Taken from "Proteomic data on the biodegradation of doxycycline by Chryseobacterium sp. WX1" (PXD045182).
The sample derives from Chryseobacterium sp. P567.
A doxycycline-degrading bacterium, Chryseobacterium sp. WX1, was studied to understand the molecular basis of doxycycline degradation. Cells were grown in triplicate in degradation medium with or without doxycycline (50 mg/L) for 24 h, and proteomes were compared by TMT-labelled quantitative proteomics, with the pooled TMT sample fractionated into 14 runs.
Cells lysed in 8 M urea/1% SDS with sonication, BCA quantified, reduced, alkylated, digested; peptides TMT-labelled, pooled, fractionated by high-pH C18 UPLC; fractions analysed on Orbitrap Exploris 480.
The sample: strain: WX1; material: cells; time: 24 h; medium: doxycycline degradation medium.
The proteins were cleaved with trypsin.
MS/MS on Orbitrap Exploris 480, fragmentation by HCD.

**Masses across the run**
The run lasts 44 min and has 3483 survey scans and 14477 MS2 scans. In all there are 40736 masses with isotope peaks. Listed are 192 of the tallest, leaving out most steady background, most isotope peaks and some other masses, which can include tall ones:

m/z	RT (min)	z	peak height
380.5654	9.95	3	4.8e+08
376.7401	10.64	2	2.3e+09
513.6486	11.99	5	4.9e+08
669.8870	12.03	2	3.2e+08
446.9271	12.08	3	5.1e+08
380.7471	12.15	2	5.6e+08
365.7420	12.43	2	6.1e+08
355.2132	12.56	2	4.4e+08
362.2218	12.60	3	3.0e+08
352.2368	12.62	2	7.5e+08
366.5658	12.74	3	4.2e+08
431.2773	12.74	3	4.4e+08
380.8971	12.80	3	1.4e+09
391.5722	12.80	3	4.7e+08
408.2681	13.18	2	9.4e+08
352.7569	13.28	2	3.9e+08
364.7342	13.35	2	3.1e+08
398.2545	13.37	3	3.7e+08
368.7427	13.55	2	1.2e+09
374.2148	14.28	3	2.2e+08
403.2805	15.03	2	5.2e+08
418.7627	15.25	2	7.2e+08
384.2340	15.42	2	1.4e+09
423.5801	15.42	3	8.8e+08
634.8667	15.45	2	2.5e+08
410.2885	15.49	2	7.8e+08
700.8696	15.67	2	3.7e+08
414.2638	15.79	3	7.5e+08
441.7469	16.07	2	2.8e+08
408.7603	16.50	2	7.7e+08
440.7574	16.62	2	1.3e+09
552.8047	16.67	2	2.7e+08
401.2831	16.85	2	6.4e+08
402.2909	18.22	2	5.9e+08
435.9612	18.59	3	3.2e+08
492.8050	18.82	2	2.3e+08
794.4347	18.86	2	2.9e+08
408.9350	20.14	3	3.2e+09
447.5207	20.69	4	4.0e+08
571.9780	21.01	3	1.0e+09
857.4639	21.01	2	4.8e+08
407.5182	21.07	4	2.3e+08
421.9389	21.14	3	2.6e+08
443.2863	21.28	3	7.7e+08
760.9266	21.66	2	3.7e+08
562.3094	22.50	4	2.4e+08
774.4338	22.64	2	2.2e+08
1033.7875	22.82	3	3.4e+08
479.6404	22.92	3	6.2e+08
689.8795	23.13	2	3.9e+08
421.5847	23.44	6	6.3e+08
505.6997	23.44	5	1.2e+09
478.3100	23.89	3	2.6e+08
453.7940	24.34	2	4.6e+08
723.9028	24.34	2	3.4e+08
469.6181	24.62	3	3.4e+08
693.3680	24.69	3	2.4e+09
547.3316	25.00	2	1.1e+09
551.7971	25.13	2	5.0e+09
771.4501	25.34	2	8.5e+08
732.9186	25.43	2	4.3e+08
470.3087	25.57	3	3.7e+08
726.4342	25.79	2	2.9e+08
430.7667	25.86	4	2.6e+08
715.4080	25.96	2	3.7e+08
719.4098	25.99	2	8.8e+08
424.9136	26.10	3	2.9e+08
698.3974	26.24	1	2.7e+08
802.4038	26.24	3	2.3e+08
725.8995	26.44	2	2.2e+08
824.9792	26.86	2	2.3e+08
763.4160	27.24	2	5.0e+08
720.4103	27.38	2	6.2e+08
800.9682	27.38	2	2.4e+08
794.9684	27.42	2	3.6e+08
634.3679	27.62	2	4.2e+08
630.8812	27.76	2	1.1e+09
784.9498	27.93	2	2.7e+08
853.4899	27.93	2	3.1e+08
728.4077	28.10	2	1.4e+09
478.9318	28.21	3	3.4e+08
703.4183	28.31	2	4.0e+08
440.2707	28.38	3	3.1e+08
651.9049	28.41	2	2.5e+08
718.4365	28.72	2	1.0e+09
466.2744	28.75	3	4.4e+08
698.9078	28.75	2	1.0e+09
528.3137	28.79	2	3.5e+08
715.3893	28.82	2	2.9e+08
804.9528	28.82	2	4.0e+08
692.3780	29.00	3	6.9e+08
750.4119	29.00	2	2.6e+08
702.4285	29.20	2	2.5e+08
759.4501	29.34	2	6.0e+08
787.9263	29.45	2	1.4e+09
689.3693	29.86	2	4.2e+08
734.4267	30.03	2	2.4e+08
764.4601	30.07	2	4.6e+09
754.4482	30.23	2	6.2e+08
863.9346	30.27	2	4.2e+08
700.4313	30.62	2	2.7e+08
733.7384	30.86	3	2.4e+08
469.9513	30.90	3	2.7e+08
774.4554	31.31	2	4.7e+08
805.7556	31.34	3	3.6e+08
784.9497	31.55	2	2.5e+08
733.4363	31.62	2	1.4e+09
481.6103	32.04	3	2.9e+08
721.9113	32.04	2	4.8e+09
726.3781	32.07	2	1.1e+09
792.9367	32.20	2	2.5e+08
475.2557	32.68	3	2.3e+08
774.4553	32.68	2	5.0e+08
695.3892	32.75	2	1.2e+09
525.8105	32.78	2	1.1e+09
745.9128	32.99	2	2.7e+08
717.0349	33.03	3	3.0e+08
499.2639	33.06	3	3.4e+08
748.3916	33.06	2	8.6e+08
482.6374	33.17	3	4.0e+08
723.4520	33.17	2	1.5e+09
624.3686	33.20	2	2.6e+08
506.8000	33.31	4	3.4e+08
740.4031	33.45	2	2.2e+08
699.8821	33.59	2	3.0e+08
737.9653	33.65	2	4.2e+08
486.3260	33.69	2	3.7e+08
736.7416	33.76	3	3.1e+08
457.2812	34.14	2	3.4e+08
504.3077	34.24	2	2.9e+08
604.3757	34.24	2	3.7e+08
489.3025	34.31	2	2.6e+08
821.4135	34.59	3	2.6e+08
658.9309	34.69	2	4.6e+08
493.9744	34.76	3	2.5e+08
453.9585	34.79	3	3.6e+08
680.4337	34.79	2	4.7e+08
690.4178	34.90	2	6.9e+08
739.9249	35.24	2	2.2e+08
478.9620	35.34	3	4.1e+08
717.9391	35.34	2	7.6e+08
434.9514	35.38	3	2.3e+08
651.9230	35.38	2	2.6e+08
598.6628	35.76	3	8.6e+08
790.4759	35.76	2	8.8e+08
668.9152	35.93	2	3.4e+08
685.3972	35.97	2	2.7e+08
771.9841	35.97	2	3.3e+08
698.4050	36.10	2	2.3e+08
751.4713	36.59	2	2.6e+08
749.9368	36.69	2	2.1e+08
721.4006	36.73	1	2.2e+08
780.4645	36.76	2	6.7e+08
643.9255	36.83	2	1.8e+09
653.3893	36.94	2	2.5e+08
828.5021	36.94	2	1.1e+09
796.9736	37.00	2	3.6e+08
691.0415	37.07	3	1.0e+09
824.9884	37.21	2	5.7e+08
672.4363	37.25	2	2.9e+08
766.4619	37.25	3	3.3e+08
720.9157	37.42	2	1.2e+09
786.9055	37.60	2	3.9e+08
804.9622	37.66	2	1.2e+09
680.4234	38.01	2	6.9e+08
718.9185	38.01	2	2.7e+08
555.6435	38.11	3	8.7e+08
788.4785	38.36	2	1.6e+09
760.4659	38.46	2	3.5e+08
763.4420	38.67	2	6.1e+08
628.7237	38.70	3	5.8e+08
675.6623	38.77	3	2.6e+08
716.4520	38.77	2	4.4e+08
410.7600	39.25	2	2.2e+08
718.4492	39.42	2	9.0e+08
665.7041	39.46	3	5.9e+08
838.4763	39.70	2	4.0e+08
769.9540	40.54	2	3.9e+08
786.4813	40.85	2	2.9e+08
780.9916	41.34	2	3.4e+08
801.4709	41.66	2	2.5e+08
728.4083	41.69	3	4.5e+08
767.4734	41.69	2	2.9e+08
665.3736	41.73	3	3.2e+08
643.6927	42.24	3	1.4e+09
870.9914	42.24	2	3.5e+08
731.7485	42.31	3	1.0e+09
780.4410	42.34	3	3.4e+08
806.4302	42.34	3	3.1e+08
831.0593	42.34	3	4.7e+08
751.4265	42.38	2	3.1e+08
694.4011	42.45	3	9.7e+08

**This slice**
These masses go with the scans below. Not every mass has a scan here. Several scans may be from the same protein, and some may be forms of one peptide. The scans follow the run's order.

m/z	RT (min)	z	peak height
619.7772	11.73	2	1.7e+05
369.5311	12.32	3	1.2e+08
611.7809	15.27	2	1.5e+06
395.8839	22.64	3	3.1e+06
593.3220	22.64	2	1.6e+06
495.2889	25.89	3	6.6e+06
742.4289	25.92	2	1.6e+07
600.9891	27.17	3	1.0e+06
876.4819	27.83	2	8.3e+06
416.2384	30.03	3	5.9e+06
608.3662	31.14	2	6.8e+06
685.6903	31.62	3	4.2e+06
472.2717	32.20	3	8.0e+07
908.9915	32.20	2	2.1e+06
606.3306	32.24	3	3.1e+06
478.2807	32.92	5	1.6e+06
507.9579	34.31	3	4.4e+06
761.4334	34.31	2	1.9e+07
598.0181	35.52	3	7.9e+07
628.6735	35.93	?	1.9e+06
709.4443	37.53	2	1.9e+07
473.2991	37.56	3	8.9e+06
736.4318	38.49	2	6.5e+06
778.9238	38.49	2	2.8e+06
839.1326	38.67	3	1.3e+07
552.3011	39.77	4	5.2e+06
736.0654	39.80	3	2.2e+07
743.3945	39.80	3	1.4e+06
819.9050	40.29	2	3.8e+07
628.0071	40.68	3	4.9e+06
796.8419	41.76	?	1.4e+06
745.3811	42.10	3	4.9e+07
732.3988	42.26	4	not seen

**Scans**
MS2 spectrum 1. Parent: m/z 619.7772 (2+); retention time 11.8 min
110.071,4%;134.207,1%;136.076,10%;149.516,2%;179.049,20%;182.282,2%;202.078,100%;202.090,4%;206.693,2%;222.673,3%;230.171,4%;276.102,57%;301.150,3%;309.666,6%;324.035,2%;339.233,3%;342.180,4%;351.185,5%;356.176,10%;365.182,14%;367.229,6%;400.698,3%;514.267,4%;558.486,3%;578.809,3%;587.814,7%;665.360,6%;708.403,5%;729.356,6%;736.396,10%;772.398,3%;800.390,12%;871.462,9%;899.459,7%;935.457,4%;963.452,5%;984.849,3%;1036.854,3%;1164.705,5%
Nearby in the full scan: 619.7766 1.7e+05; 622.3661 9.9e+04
Peak assignments: 179.05 [y1]; 276.10 [y2]; 367.23 [b1]; 514.27 [b2]; 729.36 [b4]; 365.18 [b4 2+]; 800.39 [b5]; 400.70 [b5 2+]; 963.45 [b6]; 665.36 [b4-CH4SO]; 356.18 [b4-H2O 2+]; 736.40 [b5-CH4SO]; 899.46 [b6-CH4SO]; 339.23 [a1]; 772.40 [a5]; 935.46 [a6]; 110.07 [imm. H]; 136.08 [imm. Y]; 230.17 [whole tag]
Possible identities:
1) [TMT6plex]-HM[Oxidation]SQAYPC[Carbamidomethyl], probability 0.99

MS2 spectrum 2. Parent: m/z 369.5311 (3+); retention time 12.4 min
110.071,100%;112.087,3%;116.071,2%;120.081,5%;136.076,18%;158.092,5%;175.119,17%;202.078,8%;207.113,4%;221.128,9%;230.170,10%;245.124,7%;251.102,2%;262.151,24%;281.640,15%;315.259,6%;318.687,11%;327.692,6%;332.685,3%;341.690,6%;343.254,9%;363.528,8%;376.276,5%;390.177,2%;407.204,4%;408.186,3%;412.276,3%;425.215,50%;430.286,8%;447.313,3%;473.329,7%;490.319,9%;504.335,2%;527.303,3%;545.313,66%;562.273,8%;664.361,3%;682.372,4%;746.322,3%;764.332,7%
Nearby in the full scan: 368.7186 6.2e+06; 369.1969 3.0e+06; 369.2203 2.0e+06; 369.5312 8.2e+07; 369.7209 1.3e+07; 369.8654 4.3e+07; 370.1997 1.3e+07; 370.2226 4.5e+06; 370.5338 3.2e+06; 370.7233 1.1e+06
Peak assignments: 175.12 [y1]; 262.15 [y2]; 425.22 [y3]; 562.27 [y4]; 281.64 [y4 2+]; 764.33 [y6]; 343.25 [b1]; 430.29 [b2]; 545.31 [b3]; 682.37 [b4]; 341.69 [b4 2+]; 158.09 [y1-NH3]; 245.12 [y2-NH3]; 407.20 [y3-H2O]; 408.19 [y3-NH3]; 746.32 [y6-H2O]; 412.28 [b2-H2O]; 527.30 [b3-H2O]; 664.36 [b4-H2O]; 332.69 [b4-H2O 2+]; 315.26 [a1]; 363.53 [precursor-H2O 3+]; 251.10 [internal YS]; 110.07 [imm. H]; 112.09 [imm. R-NH3]; 136.08 [imm. Y]; 230.17 [whole tag]
Possible identities:
1) [TMT6plex]-ISDHYSR, probability 0.99

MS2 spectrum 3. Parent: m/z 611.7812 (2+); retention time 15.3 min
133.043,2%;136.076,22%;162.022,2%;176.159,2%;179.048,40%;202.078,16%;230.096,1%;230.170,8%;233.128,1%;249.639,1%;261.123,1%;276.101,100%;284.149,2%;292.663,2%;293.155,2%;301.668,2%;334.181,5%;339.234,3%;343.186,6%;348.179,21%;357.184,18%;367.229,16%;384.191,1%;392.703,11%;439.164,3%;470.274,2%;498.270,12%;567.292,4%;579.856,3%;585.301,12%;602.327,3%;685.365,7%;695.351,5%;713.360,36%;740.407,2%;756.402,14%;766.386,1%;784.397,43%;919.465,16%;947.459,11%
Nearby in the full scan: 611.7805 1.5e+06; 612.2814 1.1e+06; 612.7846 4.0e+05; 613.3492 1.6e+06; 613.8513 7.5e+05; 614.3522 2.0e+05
Compared with scan 1, this peptide measures about 15.99 Da lighter. Shared peaks include scan 1's b1, y1 and y2. Moved by the same mass, divided by the ion's charge: scan 1's b2 to 498.27, b4 to 713.36, b4 2+ to 357.18, b5 to 784.40, b5 2+ to 392.70.
Peak assignments: 179.05 [y1]; 276.10 [y2]; 439.16 [y3]; 367.23 [b1]; 498.27 [b2]; 585.30 [b3]; 713.36 [b4]; 357.18 [b4 2+]; 784.40 [b5]; 392.70 [b5 2+]; 947.46 [b6]; 567.29 [b3-H2O]; 695.35 [b4-H2O]; 348.18 [b4-H2O 2+]; 766.39 [b5-H2O]; 384.19 [b5-NH3 2+]; 339.23 [a1]; 470.27 [a2]; 685.37 [a4]; 756.40 [a5]; 919.47 [a6]; 233.13 [internal YP-CO]; 261.12 [internal YP]; 133.04 [imm. C(cam)]; 136.08 [imm. Y]; 230.17 [whole tag]
Possible identities:
1) [TMT6plex]-HMSQAYPC[Carbamidomethyl], probability 0.99

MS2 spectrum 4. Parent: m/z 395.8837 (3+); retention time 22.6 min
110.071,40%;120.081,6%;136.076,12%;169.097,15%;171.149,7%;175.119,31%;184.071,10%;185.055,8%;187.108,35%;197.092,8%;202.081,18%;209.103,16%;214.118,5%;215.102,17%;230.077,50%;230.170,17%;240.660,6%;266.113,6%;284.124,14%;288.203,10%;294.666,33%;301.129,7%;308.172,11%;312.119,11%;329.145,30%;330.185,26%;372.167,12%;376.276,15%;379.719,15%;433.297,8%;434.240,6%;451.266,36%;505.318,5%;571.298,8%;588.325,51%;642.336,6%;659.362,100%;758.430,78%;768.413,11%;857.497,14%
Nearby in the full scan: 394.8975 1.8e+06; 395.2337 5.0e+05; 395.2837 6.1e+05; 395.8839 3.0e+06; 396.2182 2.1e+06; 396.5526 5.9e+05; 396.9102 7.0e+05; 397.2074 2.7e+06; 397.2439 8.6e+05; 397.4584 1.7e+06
Peak assignments: 175.12 [y1]; 288.20 [y2]; 451.27 [y3]; 588.33 [y4]; 294.67 [y4 2+]; 659.36 [y5]; 330.19 [y5 2+]; 758.43 [y6]; 379.72 [y6 2+]; 857.50 [y7]; 214.12 [b2]; 329.15 [b3]; 434.24 [y3-NH3]; 571.30 [y4-NH3]; 642.34 [y5-NH3]; 197.09 [b2-NH3]; 312.12 [b3-NH3]; 187.11 [internal DV-CO]; 202.08 [internal ND-CO]; 209.10 [internal AH]; 215.10 [internal DV]; 230.08 [internal ND]; 301.13 [internal HY]; 308.17 [internal VAH]; 372.17 [internal AHY]; 110.07 [imm. H]; 136.08 [imm. Y]
Possible identities:
1) VNDVVAHYLR, probability 0.99

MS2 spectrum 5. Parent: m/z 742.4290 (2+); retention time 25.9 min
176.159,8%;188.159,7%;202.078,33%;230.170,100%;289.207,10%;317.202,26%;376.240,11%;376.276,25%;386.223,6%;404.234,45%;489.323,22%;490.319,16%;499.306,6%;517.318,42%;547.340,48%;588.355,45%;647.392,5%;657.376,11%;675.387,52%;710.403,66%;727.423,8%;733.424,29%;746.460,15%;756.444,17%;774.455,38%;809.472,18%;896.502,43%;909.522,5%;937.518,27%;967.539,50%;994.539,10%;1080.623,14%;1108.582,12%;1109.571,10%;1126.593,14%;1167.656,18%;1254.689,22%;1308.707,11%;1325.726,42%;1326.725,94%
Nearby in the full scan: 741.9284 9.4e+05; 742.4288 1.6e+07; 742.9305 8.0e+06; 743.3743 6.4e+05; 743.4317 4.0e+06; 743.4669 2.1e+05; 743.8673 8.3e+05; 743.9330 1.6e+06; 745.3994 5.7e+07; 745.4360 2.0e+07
Peak assignments: 376.28 [y1]; 490.32 [y2]; 547.34 [y3]; 710.40 [y4]; 809.47 [y5]; 896.50 [y6]; 967.54 [y7]; 1080.62 [y8]; 1167.66 [y9]; 317.20 [b1]; 404.23 [b2]; 517.32 [b3]; 588.36 [b4]; 675.39 [b5]; 774.46 [b6]; 937.52 [b7]; 994.54 [b8]; 1108.58 [b9]; 386.22 [b2-H2O]; 499.31 [b3-H2O]; 657.38 [b5-H2O]; 756.44 [b6-H2O]; 289.21 [a1]; 376.24 [a2]; 489.32 [a3]; 647.39 [a5]; 746.46 [a6]; 909.52 [a7]; 733.42 [precursor-H2O 2+]; 230.17 [whole tag]
Possible identities:
1) [TMT6plex]-SSIASVYGNK[TMT6plex], probability 0.99

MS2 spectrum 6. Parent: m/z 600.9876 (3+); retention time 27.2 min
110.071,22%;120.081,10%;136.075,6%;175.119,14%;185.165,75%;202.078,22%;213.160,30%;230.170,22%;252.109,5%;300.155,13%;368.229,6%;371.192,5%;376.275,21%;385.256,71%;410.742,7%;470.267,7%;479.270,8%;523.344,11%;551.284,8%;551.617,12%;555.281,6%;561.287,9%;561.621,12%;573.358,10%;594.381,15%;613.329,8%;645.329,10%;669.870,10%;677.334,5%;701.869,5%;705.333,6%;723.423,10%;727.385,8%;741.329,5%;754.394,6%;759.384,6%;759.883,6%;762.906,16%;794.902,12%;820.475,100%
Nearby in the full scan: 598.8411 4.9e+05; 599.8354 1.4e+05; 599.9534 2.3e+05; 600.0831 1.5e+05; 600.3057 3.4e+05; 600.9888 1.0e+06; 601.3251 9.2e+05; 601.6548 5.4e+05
Peak assignments: 376.28 [y1]; 523.34 [y2]; 594.38 [y3]; 723.42 [y4]; 820.48 [y5]; 410.74 [y5 2+]; 479.27 [y6 2+]; 645.33 [y9 2+]; 701.87 [y10 2+]; 759.38 [y11 2+]; 794.90 [y12 2+]; 213.16 [b2]; 470.27 [y6-H2O 2+]; 613.33 [y9-CH4SO 2+]; 669.87 [y10-CH4SO 2+]; 727.39 [y11-CH4SO 2+]; 762.91 [y12-CH4SO 2+]; 185.17 [a2]; 252.11 [internal NH]; 300.16 [internal LAD]; 371.19 [internal ADLA]; 110.07 [imm. H]; 120.08 [imm. F]; 230.17 [whole tag]; 759.88 [y11 2+ isotope]
Possible identities:
1) VLADLAM[Oxidation]NHPEAFK[TMT6plex], probability 0.99

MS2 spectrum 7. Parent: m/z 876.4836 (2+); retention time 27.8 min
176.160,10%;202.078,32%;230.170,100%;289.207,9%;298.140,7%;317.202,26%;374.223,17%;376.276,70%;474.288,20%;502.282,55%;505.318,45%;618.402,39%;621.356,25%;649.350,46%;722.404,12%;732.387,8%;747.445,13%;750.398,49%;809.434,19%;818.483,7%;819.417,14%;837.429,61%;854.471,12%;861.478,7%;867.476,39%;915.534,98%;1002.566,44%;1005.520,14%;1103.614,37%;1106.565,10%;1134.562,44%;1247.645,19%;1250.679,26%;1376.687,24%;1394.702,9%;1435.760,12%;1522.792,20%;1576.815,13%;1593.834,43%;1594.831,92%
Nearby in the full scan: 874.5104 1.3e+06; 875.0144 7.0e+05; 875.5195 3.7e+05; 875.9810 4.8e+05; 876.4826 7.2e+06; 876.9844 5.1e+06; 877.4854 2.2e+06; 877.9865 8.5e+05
Peak assignments: 376.28 [y1]; 505.32 [y2]; 618.40 [y3]; 747.45 [y4]; 818.48 [y5]; 915.53 [y6]; 1002.57 [y7]; 1103.61 [y8]; 1250.68 [y9]; 1435.76 [y11]; 317.20 [b1]; 374.22 [b2]; 502.28 [b3]; 649.35 [b4]; 750.40 [b5]; 837.43 [b6]; 1005.52 [b8]; 1134.56 [b9]; 1247.65 [b10]; 1376.69 [b11]; 732.39 [b5-H2O]; 819.42 [b6-H2O]; 289.21 [a1]; 474.29 [a3]; 621.36 [a4]; 722.40 [a5]; 809.43 [a6]; 1106.57 [a9]; 867.48 [precursor-H2O 2+]; 298.14 [internal PAE]; 230.17 [whole tag]
Possible identities:
1) [TMT6plex]-SGQFTSPAEIEK[TMT6plex], probability 0.99

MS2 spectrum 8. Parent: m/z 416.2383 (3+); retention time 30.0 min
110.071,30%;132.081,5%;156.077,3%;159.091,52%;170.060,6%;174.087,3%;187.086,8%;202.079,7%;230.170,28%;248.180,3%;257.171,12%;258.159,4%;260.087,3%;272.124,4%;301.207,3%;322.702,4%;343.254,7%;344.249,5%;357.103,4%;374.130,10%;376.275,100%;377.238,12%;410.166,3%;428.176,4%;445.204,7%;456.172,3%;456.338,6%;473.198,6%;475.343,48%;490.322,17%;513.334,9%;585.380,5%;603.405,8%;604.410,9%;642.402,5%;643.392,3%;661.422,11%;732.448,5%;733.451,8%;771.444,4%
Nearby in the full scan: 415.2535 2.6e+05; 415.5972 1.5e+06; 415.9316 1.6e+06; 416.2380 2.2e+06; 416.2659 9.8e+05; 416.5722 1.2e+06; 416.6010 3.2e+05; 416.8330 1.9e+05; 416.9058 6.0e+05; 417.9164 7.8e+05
Peak assignments: 376.28 [y1]; 475.34 [y2]; 661.42 [y3]; 374.13 [b4]; 473.20 [b5]; 322.70 [y3-NH3 2+]; 357.10 [b4-NH3]; 456.17 [b5-NH3]; 174.09 [a2]; 445.20 [a5]; 260.09 [internal SDG]; 272.12 [internal DGV]; 159.09 [imm. W]; 230.17 [whole tag]
Possible identities:
1) NSDGVIWVK[TMT6plex], probability 0.99

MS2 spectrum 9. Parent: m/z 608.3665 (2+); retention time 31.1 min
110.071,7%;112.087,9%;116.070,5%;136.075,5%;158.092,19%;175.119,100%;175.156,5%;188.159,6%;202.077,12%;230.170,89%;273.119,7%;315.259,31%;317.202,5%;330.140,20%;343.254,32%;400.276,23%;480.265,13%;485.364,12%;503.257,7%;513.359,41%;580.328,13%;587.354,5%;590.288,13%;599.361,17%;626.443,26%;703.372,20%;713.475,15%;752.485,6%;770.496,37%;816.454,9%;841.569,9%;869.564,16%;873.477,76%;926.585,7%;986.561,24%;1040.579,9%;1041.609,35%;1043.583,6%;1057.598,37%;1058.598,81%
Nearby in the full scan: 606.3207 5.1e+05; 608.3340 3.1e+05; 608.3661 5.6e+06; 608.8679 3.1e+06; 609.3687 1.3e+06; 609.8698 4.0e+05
Peak assignments: 175.12 [y1]; 503.26 [y5]; 590.29 [y6]; 703.37 [y7]; 816.45 [y8]; 873.48 [y9]; 343.25 [b1]; 400.28 [b2]; 513.36 [b3]; 626.44 [b4]; 713.48 [b5]; 770.50 [b6]; 869.56 [b7]; 926.59 [b8]; 1041.61 [b9]; 158.09 [y1-NH3]; 273.12 [y2-NH3]; 330.14 [y3-NH3]; 752.49 [b6-H2O]; 315.26 [a1]; 485.36 [a3]; 841.57 [a7]; 599.36 [precursor-H2O 2+]; 112.09 [imm. R-NH3]; 230.17 [whole tag]
Possible identities:
1) [TMT6plex]-IGIISGVGDR, probability 0.99

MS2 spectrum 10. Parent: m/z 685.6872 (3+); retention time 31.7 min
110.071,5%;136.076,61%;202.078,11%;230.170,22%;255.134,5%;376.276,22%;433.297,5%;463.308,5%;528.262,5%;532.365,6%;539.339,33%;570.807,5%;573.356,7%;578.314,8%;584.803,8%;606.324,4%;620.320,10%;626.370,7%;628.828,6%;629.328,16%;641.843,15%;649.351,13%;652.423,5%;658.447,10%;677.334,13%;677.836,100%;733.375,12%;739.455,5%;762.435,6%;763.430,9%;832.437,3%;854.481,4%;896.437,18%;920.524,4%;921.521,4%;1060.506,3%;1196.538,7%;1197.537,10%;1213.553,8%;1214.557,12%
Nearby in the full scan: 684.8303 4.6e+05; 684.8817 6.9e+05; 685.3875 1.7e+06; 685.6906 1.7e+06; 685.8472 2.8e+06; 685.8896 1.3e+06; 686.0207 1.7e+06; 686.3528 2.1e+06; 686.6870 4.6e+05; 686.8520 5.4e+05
Peak assignments: 376.28 [y1]; 539.34 [y2]; 652.42 [y3]; 739.46 [y4]; 854.48 [y5]; 733.38 [b5]; 896.44 [b6]; 832.44 [b6-CH4SO]; 136.08 [imm. Y]; 230.17 [whole tag]
Possible identities:
1) [TMT6plex]-M[Oxidation]VAEGYYAADSIYK[TMT6plex], probability 0.99

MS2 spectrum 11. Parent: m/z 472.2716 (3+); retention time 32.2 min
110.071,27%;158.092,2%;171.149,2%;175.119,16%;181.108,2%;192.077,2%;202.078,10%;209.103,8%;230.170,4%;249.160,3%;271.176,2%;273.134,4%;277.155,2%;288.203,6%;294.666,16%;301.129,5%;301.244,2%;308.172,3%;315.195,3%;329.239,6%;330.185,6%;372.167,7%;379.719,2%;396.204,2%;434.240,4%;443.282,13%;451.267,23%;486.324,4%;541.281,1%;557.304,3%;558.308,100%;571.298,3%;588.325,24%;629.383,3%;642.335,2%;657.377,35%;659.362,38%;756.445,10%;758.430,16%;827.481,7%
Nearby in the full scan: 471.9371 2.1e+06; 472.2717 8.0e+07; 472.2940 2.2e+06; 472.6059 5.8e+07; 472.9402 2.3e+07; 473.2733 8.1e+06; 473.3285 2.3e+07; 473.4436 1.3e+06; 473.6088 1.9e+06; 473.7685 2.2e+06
Against scan 4, this peptide measures about 229.16 Da heavier. The peaks in common include that scan's y2, y3, y4, y4 2+, y5, y5 2+, y6 and y6 2+. Moved by the same mass: that scan's b2 to 443.28, b3 to 558.31.
Peak assignments: 175.12 [y1]; 288.20 [y2]; 451.27 [y3]; 588.33 [y4]; 294.67 [y4 2+]; 659.36 [y5]; 330.19 [y5 2+]; 758.43 [y6]; 379.72 [y6 2+]; 329.24 [b1]; 443.28 [b2]; 558.31 [b3]; 657.38 [b4]; 756.45 [b5]; 827.48 [b6]; 158.09 [y1-NH3]; 271.18 [y2-NH3]; 434.24 [y3-NH3]; 571.30 [y4-NH3]; 642.34 [y5-NH3]; 541.28 [b3-NH3]; 301.24 [a1]; 629.38 [a4]; 181.11 [internal AH-CO]; 209.10 [internal AH]; 249.16 [internal YL-CO]; 273.13 [internal HY-CO]; 277.16 [internal YL]; 301.13 [internal HY]; 308.17 [internal VAH]; 372.17 [internal AHY]; 110.07 [imm. H]; 230.17 [whole tag]
Possible identities:
1) [TMT6plex]-VNDVVAHYLR, probability 0.99

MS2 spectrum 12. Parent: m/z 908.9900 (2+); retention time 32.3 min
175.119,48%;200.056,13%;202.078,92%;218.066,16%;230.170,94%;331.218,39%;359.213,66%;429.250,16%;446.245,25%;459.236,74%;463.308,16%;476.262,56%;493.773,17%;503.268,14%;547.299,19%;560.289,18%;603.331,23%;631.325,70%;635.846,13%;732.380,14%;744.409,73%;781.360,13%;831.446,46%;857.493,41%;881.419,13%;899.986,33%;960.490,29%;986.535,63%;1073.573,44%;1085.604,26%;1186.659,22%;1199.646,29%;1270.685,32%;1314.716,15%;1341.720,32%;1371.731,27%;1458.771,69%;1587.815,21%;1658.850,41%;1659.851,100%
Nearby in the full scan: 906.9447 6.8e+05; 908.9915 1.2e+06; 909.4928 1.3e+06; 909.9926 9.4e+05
Peak assignments: 175.12 [y1]; 476.26 [y4]; 547.30 [y5]; 732.38 [y7]; 831.45 [y8]; 960.49 [y9]; 1073.57 [y10]; 1186.66 [y11]; 1314.72 [y13]; 1371.73 [y14]; 1458.77 [y15]; 359.21 [b1]; 446.25 [b2]; 503.27 [b3]; 560.29 [b4]; 631.33 [b5]; 744.41 [b6]; 857.49 [b7]; 986.54 [b8]; 1085.60 [b9]; 1199.65 [b10]; 1270.69 [b11]; 1341.72 [b12]; 459.24 [y4-NH3]; 331.22 [a1]; 603.33 [a5]; 899.99 [precursor-H2O 2+]; 230.17 [whole tag]
Possible identities:
1) [TMT6plex]-ESGGAIIEVNAAPGFR, probability 0.99

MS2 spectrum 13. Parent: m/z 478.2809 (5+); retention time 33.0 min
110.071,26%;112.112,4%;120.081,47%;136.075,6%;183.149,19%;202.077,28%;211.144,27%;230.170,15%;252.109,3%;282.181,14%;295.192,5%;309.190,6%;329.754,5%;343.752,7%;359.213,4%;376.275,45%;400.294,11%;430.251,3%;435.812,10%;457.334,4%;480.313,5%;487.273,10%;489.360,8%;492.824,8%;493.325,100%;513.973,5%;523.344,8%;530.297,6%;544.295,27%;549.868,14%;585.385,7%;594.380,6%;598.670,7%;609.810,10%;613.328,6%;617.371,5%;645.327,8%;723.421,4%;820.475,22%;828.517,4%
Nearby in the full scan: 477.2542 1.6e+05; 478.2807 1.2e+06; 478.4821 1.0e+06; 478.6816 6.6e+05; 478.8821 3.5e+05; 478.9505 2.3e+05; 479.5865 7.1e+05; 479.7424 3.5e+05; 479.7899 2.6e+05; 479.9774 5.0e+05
Compared with scan 6, this peptide measures about 586.43 Da heavier. Recurring here: scan 6's y1, y2, y3, y4, y5 and y9 2+.
Peak assignments: 376.28 [y1]; 523.34 [y2]; 594.38 [y3]; 723.42 [y4]; 820.48 [y5]; 609.81 [y8 2+]; 645.33 [y9 2+]; 343.75 [b2 2+]; 400.29 [b3 2+]; 435.81 [b4 2+]; 493.33 [b5 2+]; 549.87 [b6 2+]; 585.39 [b7 2+]; 598.67 [b12 3+]; 613.33 [y9-CH4SO 2+]; 252.11 [internal NH]; 110.07 [imm. H]; 120.08 [imm. F]; 230.17 [whole tag]
Possible identities:
1) [TMT6plex]-K[TMT6plex]VLADLAM[Oxidation]NHPEAFK[TMT6plex], probability 0.98

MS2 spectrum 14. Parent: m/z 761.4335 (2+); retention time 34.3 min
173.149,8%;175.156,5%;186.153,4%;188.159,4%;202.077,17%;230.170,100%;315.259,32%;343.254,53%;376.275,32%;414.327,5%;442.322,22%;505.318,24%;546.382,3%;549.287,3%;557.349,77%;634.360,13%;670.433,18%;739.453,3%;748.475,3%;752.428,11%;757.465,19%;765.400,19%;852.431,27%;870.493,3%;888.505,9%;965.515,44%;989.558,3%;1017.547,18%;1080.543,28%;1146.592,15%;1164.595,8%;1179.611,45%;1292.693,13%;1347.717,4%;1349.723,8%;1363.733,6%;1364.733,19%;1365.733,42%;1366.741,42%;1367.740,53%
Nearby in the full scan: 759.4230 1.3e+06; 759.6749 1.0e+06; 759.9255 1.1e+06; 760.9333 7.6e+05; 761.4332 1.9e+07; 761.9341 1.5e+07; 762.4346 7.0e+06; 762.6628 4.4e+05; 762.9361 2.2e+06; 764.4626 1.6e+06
Peak assignments: 376.28 [y1]; 505.32 [y2]; 634.36 [y3]; 765.40 [y4]; 852.43 [y5]; 965.52 [y6]; 1080.54 [y7]; 1179.61 [y8]; 343.25 [b1]; 442.32 [b2]; 557.35 [b3]; 670.43 [b4]; 757.47 [b5]; 888.51 [b6]; 1017.55 [b7]; 1146.59 [b8]; 739.45 [b5-H2O]; 870.49 [b6-H2O]; 315.26 [a1]; 414.33 [a2]; 989.56 [a7]; 752.43 [precursor-H2O 2+]; 230.17 [whole tag]
Possible identities:
1) [TMT6plex]-IVDLSMEEK[TMT6plex], probability 0.99

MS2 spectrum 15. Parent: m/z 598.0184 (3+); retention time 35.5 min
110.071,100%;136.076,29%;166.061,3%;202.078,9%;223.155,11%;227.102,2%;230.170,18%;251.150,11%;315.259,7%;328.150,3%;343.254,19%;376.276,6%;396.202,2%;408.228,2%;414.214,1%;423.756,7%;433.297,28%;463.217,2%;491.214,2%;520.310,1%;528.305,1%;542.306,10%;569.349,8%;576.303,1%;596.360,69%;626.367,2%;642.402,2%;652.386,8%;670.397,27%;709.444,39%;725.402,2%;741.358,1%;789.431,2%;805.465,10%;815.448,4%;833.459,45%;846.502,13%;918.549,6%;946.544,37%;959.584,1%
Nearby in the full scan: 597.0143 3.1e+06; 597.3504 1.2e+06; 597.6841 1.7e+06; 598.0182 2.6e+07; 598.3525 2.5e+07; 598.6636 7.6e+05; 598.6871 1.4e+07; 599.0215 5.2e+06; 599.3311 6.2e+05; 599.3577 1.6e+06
Peak assignments: 376.28 [y1]; 433.30 [y2]; 596.36 [y3]; 709.44 [y4]; 846.50 [y5]; 423.76 [y5 2+]; 959.58 [y6]; 725.40 [y10 2+]; 343.25 [b1]; 569.35 [b3]; 670.40 [b4]; 833.46 [b5]; 946.54 [b6]; 542.31 [b7 2+]; 652.39 [b4-H2O]; 815.45 [b5-H2O]; 315.26 [a1]; 642.40 [a4]; 805.47 [a5]; 918.55 [a6]; 223.16 [internal IH-CO]; 227.10 [internal PE]; 251.15 [internal IH]; 328.15 [internal PET]; 414.21 [internal YIH]; 491.21 [internal PETY]; 741.36 [internal PETYIH]; 110.07 [imm. H]; 136.08 [imm. Y]; 230.17 [whole tag]
Possible identities:
1) [TMT6plex]-LPETYIHLYGK[TMT6plex], probability 0.99

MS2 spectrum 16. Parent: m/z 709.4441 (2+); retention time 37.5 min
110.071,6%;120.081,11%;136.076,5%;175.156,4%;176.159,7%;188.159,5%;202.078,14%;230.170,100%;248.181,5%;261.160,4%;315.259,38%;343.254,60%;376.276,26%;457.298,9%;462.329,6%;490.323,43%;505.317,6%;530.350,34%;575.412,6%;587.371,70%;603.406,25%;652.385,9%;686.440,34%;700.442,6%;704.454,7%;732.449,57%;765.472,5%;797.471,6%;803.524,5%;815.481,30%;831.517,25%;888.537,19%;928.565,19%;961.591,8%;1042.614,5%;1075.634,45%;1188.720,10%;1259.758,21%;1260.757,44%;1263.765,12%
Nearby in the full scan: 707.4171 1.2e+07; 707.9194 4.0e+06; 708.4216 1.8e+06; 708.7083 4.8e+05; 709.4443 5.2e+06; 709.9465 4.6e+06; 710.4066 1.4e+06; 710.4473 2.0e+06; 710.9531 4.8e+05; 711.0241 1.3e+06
Peak assignments: 376.28 [y1]; 530.35 [y3]; 587.37 [y4]; 686.44 [y5]; 815.48 [y6]; 928.57 [y7]; 1075.63 [y8]; 343.25 [b1]; 490.32 [b2]; 603.41 [b3]; 732.45 [b4]; 831.52 [b5]; 888.54 [b6]; 1042.61 [b8]; 797.47 [y6-H2O]; 315.26 [a1]; 462.33 [a2]; 575.41 [a3]; 704.45 [a4]; 803.52 [a5]; 700.44 [precursor-H2O 2+]; 261.16 [internal FI]; 120.08 [imm. F]; 230.17 [whole tag]
Possible identities:
1) [TMT6plex]-IFIEVGPGK[TMT6plex], probability 0.99

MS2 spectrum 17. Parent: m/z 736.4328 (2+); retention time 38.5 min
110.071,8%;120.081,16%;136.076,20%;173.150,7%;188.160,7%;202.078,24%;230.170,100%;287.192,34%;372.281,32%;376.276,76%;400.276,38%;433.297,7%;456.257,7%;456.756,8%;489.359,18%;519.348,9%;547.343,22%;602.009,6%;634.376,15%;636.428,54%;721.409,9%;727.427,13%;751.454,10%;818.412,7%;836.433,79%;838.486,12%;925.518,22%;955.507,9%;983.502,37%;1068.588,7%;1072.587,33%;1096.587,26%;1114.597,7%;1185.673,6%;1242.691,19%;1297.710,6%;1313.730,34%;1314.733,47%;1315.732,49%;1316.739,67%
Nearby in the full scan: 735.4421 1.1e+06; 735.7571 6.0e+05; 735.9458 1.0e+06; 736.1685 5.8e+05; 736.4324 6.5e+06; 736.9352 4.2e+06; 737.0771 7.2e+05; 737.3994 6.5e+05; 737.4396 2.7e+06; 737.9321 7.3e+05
Peak assignments: 376.28 [y1]; 489.36 [y2]; 636.43 [y3]; 751.45 [y4]; 838.49 [y5]; 925.52 [y6]; 1072.59 [y7]; 1185.67 [y8]; 287.19 [b1]; 400.28 [b2]; 547.34 [b3]; 634.38 [b4]; 721.41 [b5]; 836.43 [b6]; 983.50 [b7]; 1096.59 [b8]; 372.28 [a2]; 519.35 [a3]; 955.51 [a7]; 1068.59 [a8]; 727.43 [precursor-H2O 2+]; 120.08 [imm. F]; 230.17 [whole tag]
Possible identities:
1) [TMT6plex]-GIFSSDFIK[TMT6plex], probability 0.99

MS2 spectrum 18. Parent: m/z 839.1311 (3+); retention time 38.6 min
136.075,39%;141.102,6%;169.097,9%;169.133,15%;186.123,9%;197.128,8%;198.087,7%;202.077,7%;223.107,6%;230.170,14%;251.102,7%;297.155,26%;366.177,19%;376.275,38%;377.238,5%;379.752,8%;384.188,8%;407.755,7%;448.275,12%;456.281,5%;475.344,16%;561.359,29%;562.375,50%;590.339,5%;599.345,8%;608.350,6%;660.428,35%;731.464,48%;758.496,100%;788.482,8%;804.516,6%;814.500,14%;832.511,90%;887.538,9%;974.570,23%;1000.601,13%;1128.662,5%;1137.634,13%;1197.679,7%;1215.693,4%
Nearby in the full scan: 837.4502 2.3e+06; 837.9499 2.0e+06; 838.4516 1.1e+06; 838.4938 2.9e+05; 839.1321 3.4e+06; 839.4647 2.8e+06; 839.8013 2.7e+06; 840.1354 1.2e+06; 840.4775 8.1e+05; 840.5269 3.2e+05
Peak assignments: 376.28 [y1]; 475.34 [y2]; 562.38 [y3]; 758.50 [y5]; 379.75 [y5 2+]; 887.54 [y6]; 974.57 [y7]; 1137.63 [y8]; 377.24 [b1]; 448.28 [b2]; 561.36 [b3]; 660.43 [b4]; 731.46 [b5]; 832.51 [b6]; 1000.60 [b8]; 1128.66 [b9]; 1215.69 [b10]; 814.50 [b6-H2O]; 1197.68 [b10-H2O]; 804.52 [a6]; 141.10 [internal PA-CO]; 169.10 [internal PA]; 169.13 [internal PV-CO]; 197.13 [internal PV]; 223.11 [internal SY-CO]; 251.10 [internal SY]; 297.16 [internal PAQ]; 384.19 [internal PAQS]; 136.08 [imm. Y]; 230.17 [whole tag]
Possible identities:
1) [TMT6plex]-FAIVATPAQSYYSEPVSVK[TMT6plex], probability 0.99

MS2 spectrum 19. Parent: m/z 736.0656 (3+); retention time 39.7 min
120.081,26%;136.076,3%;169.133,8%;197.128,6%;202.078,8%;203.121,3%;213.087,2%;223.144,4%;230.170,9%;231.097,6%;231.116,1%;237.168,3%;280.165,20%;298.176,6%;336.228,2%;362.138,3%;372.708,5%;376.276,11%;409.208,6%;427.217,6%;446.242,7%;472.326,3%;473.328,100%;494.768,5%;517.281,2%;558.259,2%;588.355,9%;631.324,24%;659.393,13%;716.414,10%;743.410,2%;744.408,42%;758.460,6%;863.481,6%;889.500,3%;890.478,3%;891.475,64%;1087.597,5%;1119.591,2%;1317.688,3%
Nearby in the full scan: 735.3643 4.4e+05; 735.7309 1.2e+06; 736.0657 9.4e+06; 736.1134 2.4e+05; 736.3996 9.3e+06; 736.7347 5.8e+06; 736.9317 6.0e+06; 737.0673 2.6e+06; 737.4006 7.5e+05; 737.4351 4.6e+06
Peak assignments: 376.28 [y1]; 473.33 [y2]; 237.17 [y2 2+]; 588.36 [y3]; 659.39 [y4]; 758.46 [y5]; 889.50 [y6]; 1119.59 [y8]; 517.28 [b3]; 631.32 [b4]; 744.41 [b5]; 891.48 [b6]; 1087.60 [b8]; 1317.69 [b10]; 716.41 [a5]; 863.48 [a6]; 169.13 [internal PV-CO]; 197.13 [internal PV]; 203.12 [internal MV-CO]; 213.09 [internal DP]; 231.10 [internal ET]; 231.12 [internal MV]; 280.17 [internal PVT-H2O]; 298.18 [internal PVT]; 362.14 [internal TEM]; 427.22 [internal PVTE]; 558.26 [internal PVTEM]; 120.08 [imm. F]; 230.17 [whole tag]
Possible identities:
1) [TMT6plex]-GETNIFPVTEMVADPK[TMT6plex], probability 0.99

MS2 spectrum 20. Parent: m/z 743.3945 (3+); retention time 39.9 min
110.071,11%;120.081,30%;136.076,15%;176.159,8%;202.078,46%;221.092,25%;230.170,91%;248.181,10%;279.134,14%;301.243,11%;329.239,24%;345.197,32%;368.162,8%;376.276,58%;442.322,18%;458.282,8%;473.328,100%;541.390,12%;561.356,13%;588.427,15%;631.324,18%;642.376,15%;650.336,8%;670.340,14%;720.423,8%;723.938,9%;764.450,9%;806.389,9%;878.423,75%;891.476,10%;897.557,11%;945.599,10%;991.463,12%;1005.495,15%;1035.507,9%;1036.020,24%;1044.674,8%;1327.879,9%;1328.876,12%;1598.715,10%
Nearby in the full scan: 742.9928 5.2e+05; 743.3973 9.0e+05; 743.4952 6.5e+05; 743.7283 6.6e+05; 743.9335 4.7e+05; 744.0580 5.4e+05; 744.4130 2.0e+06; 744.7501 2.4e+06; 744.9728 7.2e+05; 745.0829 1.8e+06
Peak assignments: 376.28 [y1]; 473.33 [y2]; 631.32 [b4]; 891.48 [b6]; 642.38 [y4-NH3]; 120.08 [imm. F]; 230.17 [whole tag]
Possible identities:
1) [TMT6plex]-GETNIFPVTEMVADPK[TMT6plex] + a sodium ion in place of a proton (+21.982 Da) (site open), probability 0.40

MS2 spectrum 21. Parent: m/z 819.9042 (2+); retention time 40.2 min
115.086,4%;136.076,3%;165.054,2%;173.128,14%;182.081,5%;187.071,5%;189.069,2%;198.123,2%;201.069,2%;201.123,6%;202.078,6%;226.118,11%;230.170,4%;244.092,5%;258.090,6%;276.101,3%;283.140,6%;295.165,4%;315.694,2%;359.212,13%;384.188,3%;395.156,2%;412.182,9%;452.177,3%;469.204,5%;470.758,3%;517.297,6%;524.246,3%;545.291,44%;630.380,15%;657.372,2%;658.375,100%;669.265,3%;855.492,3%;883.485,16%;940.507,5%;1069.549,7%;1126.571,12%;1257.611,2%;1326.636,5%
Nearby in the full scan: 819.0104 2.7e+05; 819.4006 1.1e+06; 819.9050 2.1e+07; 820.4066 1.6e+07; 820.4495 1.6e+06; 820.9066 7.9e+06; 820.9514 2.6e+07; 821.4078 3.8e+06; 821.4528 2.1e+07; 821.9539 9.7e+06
Peak assignments: 182.08 [y1]; 295.17 [y2]; 359.21 [b1]; 545.29 [b2]; 658.38 [b3]; 883.49 [b5]; 940.51 [b6]; 1069.55 [b7]; 1126.57 [b8]; 1257.61 [b9]; 1326.64 [b10-H2O]; 517.30 [a2]; 630.38 [a3]; 855.49 [a5]; 173.13 [internal SL-CO]; 187.07 [internal GE]; 189.07 [internal GM]; 198.12 [internal PQ-CO]; 201.12 [internal SL]; 226.12 [internal PQ]; 244.09 [internal GEG]; 258.09 [internal GMS-H2O]; 276.10 [internal GMS]; 283.14 [internal PQG]; 412.18 [internal PQGE]; 469.20 [internal PQGEG]; 136.08 [imm. Y]; 230.17 [whole tag]
Possible identities:
1) [TMT6plex]-EWIPQGEGMSLY, probability 0.99

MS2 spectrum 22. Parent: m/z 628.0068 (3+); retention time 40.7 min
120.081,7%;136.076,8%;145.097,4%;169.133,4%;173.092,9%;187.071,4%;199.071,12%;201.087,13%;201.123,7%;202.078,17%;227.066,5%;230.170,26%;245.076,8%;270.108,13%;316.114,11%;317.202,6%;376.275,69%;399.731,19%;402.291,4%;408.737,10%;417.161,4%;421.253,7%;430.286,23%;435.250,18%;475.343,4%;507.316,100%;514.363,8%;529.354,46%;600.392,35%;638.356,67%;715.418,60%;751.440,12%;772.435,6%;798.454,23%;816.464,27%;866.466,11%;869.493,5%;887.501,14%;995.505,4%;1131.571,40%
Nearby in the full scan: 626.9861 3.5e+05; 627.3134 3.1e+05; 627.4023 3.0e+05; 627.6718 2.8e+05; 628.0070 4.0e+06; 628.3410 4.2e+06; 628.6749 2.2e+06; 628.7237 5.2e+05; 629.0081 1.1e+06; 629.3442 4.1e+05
Peak assignments: 376.28 [y1]; 507.32 [y2]; 638.36 [y3]; 751.44 [y4]; 866.47 [y5]; 995.51 [y6]; 317.20 [b1]; 430.29 [b2]; 529.35 [b3]; 600.39 [b4]; 715.42 [b5]; 816.46 [b6]; 887.50 [b7]; 1131.57 [b9]; 798.45 [b6-H2O]; 869.49 [b7-H2O]; 402.29 [a2]; 145.10 [internal TA-CO]; 173.09 [internal TA]; 187.07 [internal AD]; 201.09 [internal AE]; 227.07 [internal ED-H2O]; 245.08 [internal ED]; 316.11 [internal AED]; 417.16 [internal DTAE]; 230.17 [whole tag]
Possible identities:
1) [TMT6plex]-SIVADTAEDLMMK[TMT6plex], probability 0.99

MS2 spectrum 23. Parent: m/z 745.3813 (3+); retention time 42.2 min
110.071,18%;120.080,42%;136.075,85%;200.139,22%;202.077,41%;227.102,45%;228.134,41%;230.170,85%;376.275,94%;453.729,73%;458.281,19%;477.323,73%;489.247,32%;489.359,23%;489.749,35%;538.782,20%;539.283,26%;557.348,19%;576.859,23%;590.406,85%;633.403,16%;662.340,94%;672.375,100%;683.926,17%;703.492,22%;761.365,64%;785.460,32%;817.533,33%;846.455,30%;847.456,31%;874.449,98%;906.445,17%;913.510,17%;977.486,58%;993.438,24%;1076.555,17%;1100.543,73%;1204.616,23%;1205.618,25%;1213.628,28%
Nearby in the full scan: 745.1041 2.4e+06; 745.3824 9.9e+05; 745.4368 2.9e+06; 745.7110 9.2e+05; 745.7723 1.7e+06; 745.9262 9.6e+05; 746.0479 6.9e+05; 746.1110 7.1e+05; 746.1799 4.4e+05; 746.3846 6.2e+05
Peak assignments: 662.34 [y5]; 993.44 [y8]; 458.28 [b2]; 557.35 [b3]; 672.38 [b4]; 785.46 [b5]; 913.51 [b6]; 120.08 [imm. F]; 230.17 [whole tag]
Possible identities:
1) [TMT6plex]-DLVDLQTNLSEDPFGWR, probability 0.90

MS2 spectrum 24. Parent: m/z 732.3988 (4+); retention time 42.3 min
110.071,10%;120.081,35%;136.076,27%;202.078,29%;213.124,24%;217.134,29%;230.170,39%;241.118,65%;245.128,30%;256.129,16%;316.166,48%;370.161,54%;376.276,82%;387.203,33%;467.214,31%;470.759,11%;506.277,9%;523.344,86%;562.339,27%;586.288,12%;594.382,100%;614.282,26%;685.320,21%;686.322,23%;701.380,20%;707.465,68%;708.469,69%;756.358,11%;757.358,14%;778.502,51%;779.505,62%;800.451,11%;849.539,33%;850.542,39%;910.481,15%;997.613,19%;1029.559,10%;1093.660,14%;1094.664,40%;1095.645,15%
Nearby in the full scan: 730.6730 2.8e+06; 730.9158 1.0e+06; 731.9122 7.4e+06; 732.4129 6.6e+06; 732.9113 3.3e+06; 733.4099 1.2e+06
Peak assignments: 376.28 [y1]; 562.34 [y3]; 910.48 [y6]; 701.38 [b4]; 800.45 [b5]; 1029.56 [b8]; 120.08 [imm. F]; 136.08 [imm. Y]; 230.17 [whole tag]
Possible identities:
1) [TMT6plex]-EVWGVGTAVVTTQFQALGYQGEK[TMT6plex], probability 0.90

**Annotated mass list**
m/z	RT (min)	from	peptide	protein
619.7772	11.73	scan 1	[TMT6plex]-HM[Oxidation]SQAYPC[Carbamidomethyl]	SDR family NAD(P)-dependent oxidoreductase (A0A411DKQ0)
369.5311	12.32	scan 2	[TMT6plex]-ISDHYSR	Branched-chain-amino-acid aminotransferase (A0A411DT64)
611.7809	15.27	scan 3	[TMT6plex]-HMSQAYPC[Carbamidomethyl]	SDR family NAD(P)-dependent oxidoreductase (A0A411DKQ0)
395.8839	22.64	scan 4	VNDVVAHYLR	Glycerol-3-phosphate dehydrogenase (A0A411DU34)
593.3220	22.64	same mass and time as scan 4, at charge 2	VNDVVAHYLR	Glycerol-3-phosphate dehydrogenase (A0A411DU34)
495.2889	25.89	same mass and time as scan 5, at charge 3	[TMT6plex]-SSIASVYGNK[TMT6plex]	SDR family NAD(P)-dependent oxidoreductase (A0A411DKQ0)
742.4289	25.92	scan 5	[TMT6plex]-SSIASVYGNK[TMT6plex]	SDR family NAD(P)-dependent oxidoreductase (A0A411DKQ0)
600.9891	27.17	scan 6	VLADLAM[Oxidation]NHPEAFK[TMT6plex]	rplT
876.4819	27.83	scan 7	[TMT6plex]-SGQFTSPAEIEK[TMT6plex]	SDR family NAD(P)-dependent oxidoreductase (A0A411DKQ0)
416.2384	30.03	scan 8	NSDGVIWVK[TMT6plex]	Nucleotidyltransferase (A0A411DSG1)
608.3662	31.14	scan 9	[TMT6plex]-IGIISGVGDR	cphA
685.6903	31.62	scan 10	[TMT6plex]-M[Oxidation]VAEGYYAADSIYK[TMT6plex]	Glycerol-3-phosphate dehydrogenase (A0A411DU34)
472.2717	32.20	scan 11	[TMT6plex]-VNDVVAHYLR	Glycerol-3-phosphate dehydrogenase (A0A411DU34)
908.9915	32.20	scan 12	[TMT6plex]-ESGGAIIEVNAAPGFR	cphA
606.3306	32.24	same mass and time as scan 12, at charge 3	[TMT6plex]-ESGGAIIEVNAAPGFR	cphA
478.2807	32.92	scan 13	[TMT6plex]-K[TMT6plex]VLADLAM[Oxidation]NHPEAFK[TMT6plex]	rplT
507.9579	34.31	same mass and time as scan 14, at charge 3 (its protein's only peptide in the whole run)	[TMT6plex]-IVDLSMEEK[TMT6plex]	Ferritin (A0A1Z3W1B4) (rests on one peptide)
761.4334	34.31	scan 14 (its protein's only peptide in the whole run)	[TMT6plex]-IVDLSMEEK[TMT6plex]	Ferritin (A0A1Z3W1B4) (rests on one peptide)
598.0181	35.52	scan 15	[TMT6plex]-LPETYIHLYGK[TMT6plex]	purK
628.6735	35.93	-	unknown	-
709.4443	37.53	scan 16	[TMT6plex]-IFIEVGPGK[TMT6plex]	SDR family NAD(P)-dependent oxidoreductase (A0A411DKQ0)
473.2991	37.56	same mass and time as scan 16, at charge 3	[TMT6plex]-IFIEVGPGK[TMT6plex]	SDR family NAD(P)-dependent oxidoreductase (A0A411DKQ0)
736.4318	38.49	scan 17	[TMT6plex]-GIFSSDFIK[TMT6plex]	Glycerol-3-phosphate dehydrogenase (A0A411DU34)
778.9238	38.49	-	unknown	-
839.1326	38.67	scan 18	[TMT6plex]-FAIVATPAQSYYSEPVSVK[TMT6plex]	Branched-chain-amino-acid aminotransferase (A0A411DT64)
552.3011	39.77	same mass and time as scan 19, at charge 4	[TMT6plex]-GETNIFPVTEMVADPK[TMT6plex]	purK
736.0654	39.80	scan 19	[TMT6plex]-GETNIFPVTEMVADPK[TMT6plex]	purK
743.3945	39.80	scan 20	[TMT6plex]-GETNIFPVTEMVADPK[TMT6plex] plus a sodium ion in place of a proton (+21.982 Da), site not determined (only a guess)	purK, if the peptide is right
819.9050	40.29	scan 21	[TMT6plex]-EWIPQGEGMSLY	Branched-chain-amino-acid aminotransferase (A0A411DT64)
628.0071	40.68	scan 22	[TMT6plex]-SIVADTAEDLMMK[TMT6plex]	a variant or close relative of SDR family NAD(P)-dependent oxidoreductase (A0A411DKQ0)
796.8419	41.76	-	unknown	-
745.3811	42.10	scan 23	[TMT6plex]-DLVDLQTNLSEDPFGWR	Branched-chain-amino-acid aminotransferase (A0A411DT64)
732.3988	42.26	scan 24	[TMT6plex]-EVWGVGTAVVTTQFQALGYQGEK[TMT6plex]	Branched-chain-amino-acid aminotransferase (A0A411DT64)

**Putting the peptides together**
- Scans 1, 3, 5, 7, 16 and 22: 5 peptides of SDR family NAD(P)-dependent oxidoreductase (EU348_06880, A0A411DKQ0, Chryseobacterium indologenes) or of its close relatives.
- Scans 2, 18, 21, 23 and 24: 5 peptides of Branched-chain-amino-acid aminotransferase (EU348_21215, A0A411DT64, Chryseobacterium indologenes). These scans cover residues 121-132, 154-179, 289-311 and 330-346 of its 356 residues.
- Scans 4, 10, 11 and 17: 3 peptides of Glycerol-3-phosphate dehydrogenase (EU348_14760, A0A411DU34, Chryseobacterium indologenes). These scans cover residues 130-139, 184-192 and 296-309 of its 346 residues.
- Scans 6 and 13: 2 peptides of Large ribosomal subunit protein bL20 (rplT, A0A1Z3W0L1, Chryseobacterium indologenes). These scans cover residues 93-107 of its 114 residues.
- Scans 9 and 12: 2 peptides of Cyanophycin synthetase (cphA, A0AAD1DVC7, Chryseobacterium indologenes). These scans cover residues 437-452 and 763-772 of its 876 residues.
- Scans 15 and 19: 2 peptides of N5-carboxyaminoimidazole ribonucleotide synthase (purK, A0A411DIV0, Chryseobacterium indologenes). These scans cover residues 185-200 and 322-332 of its 370 residues. Scan 20 may belong here too.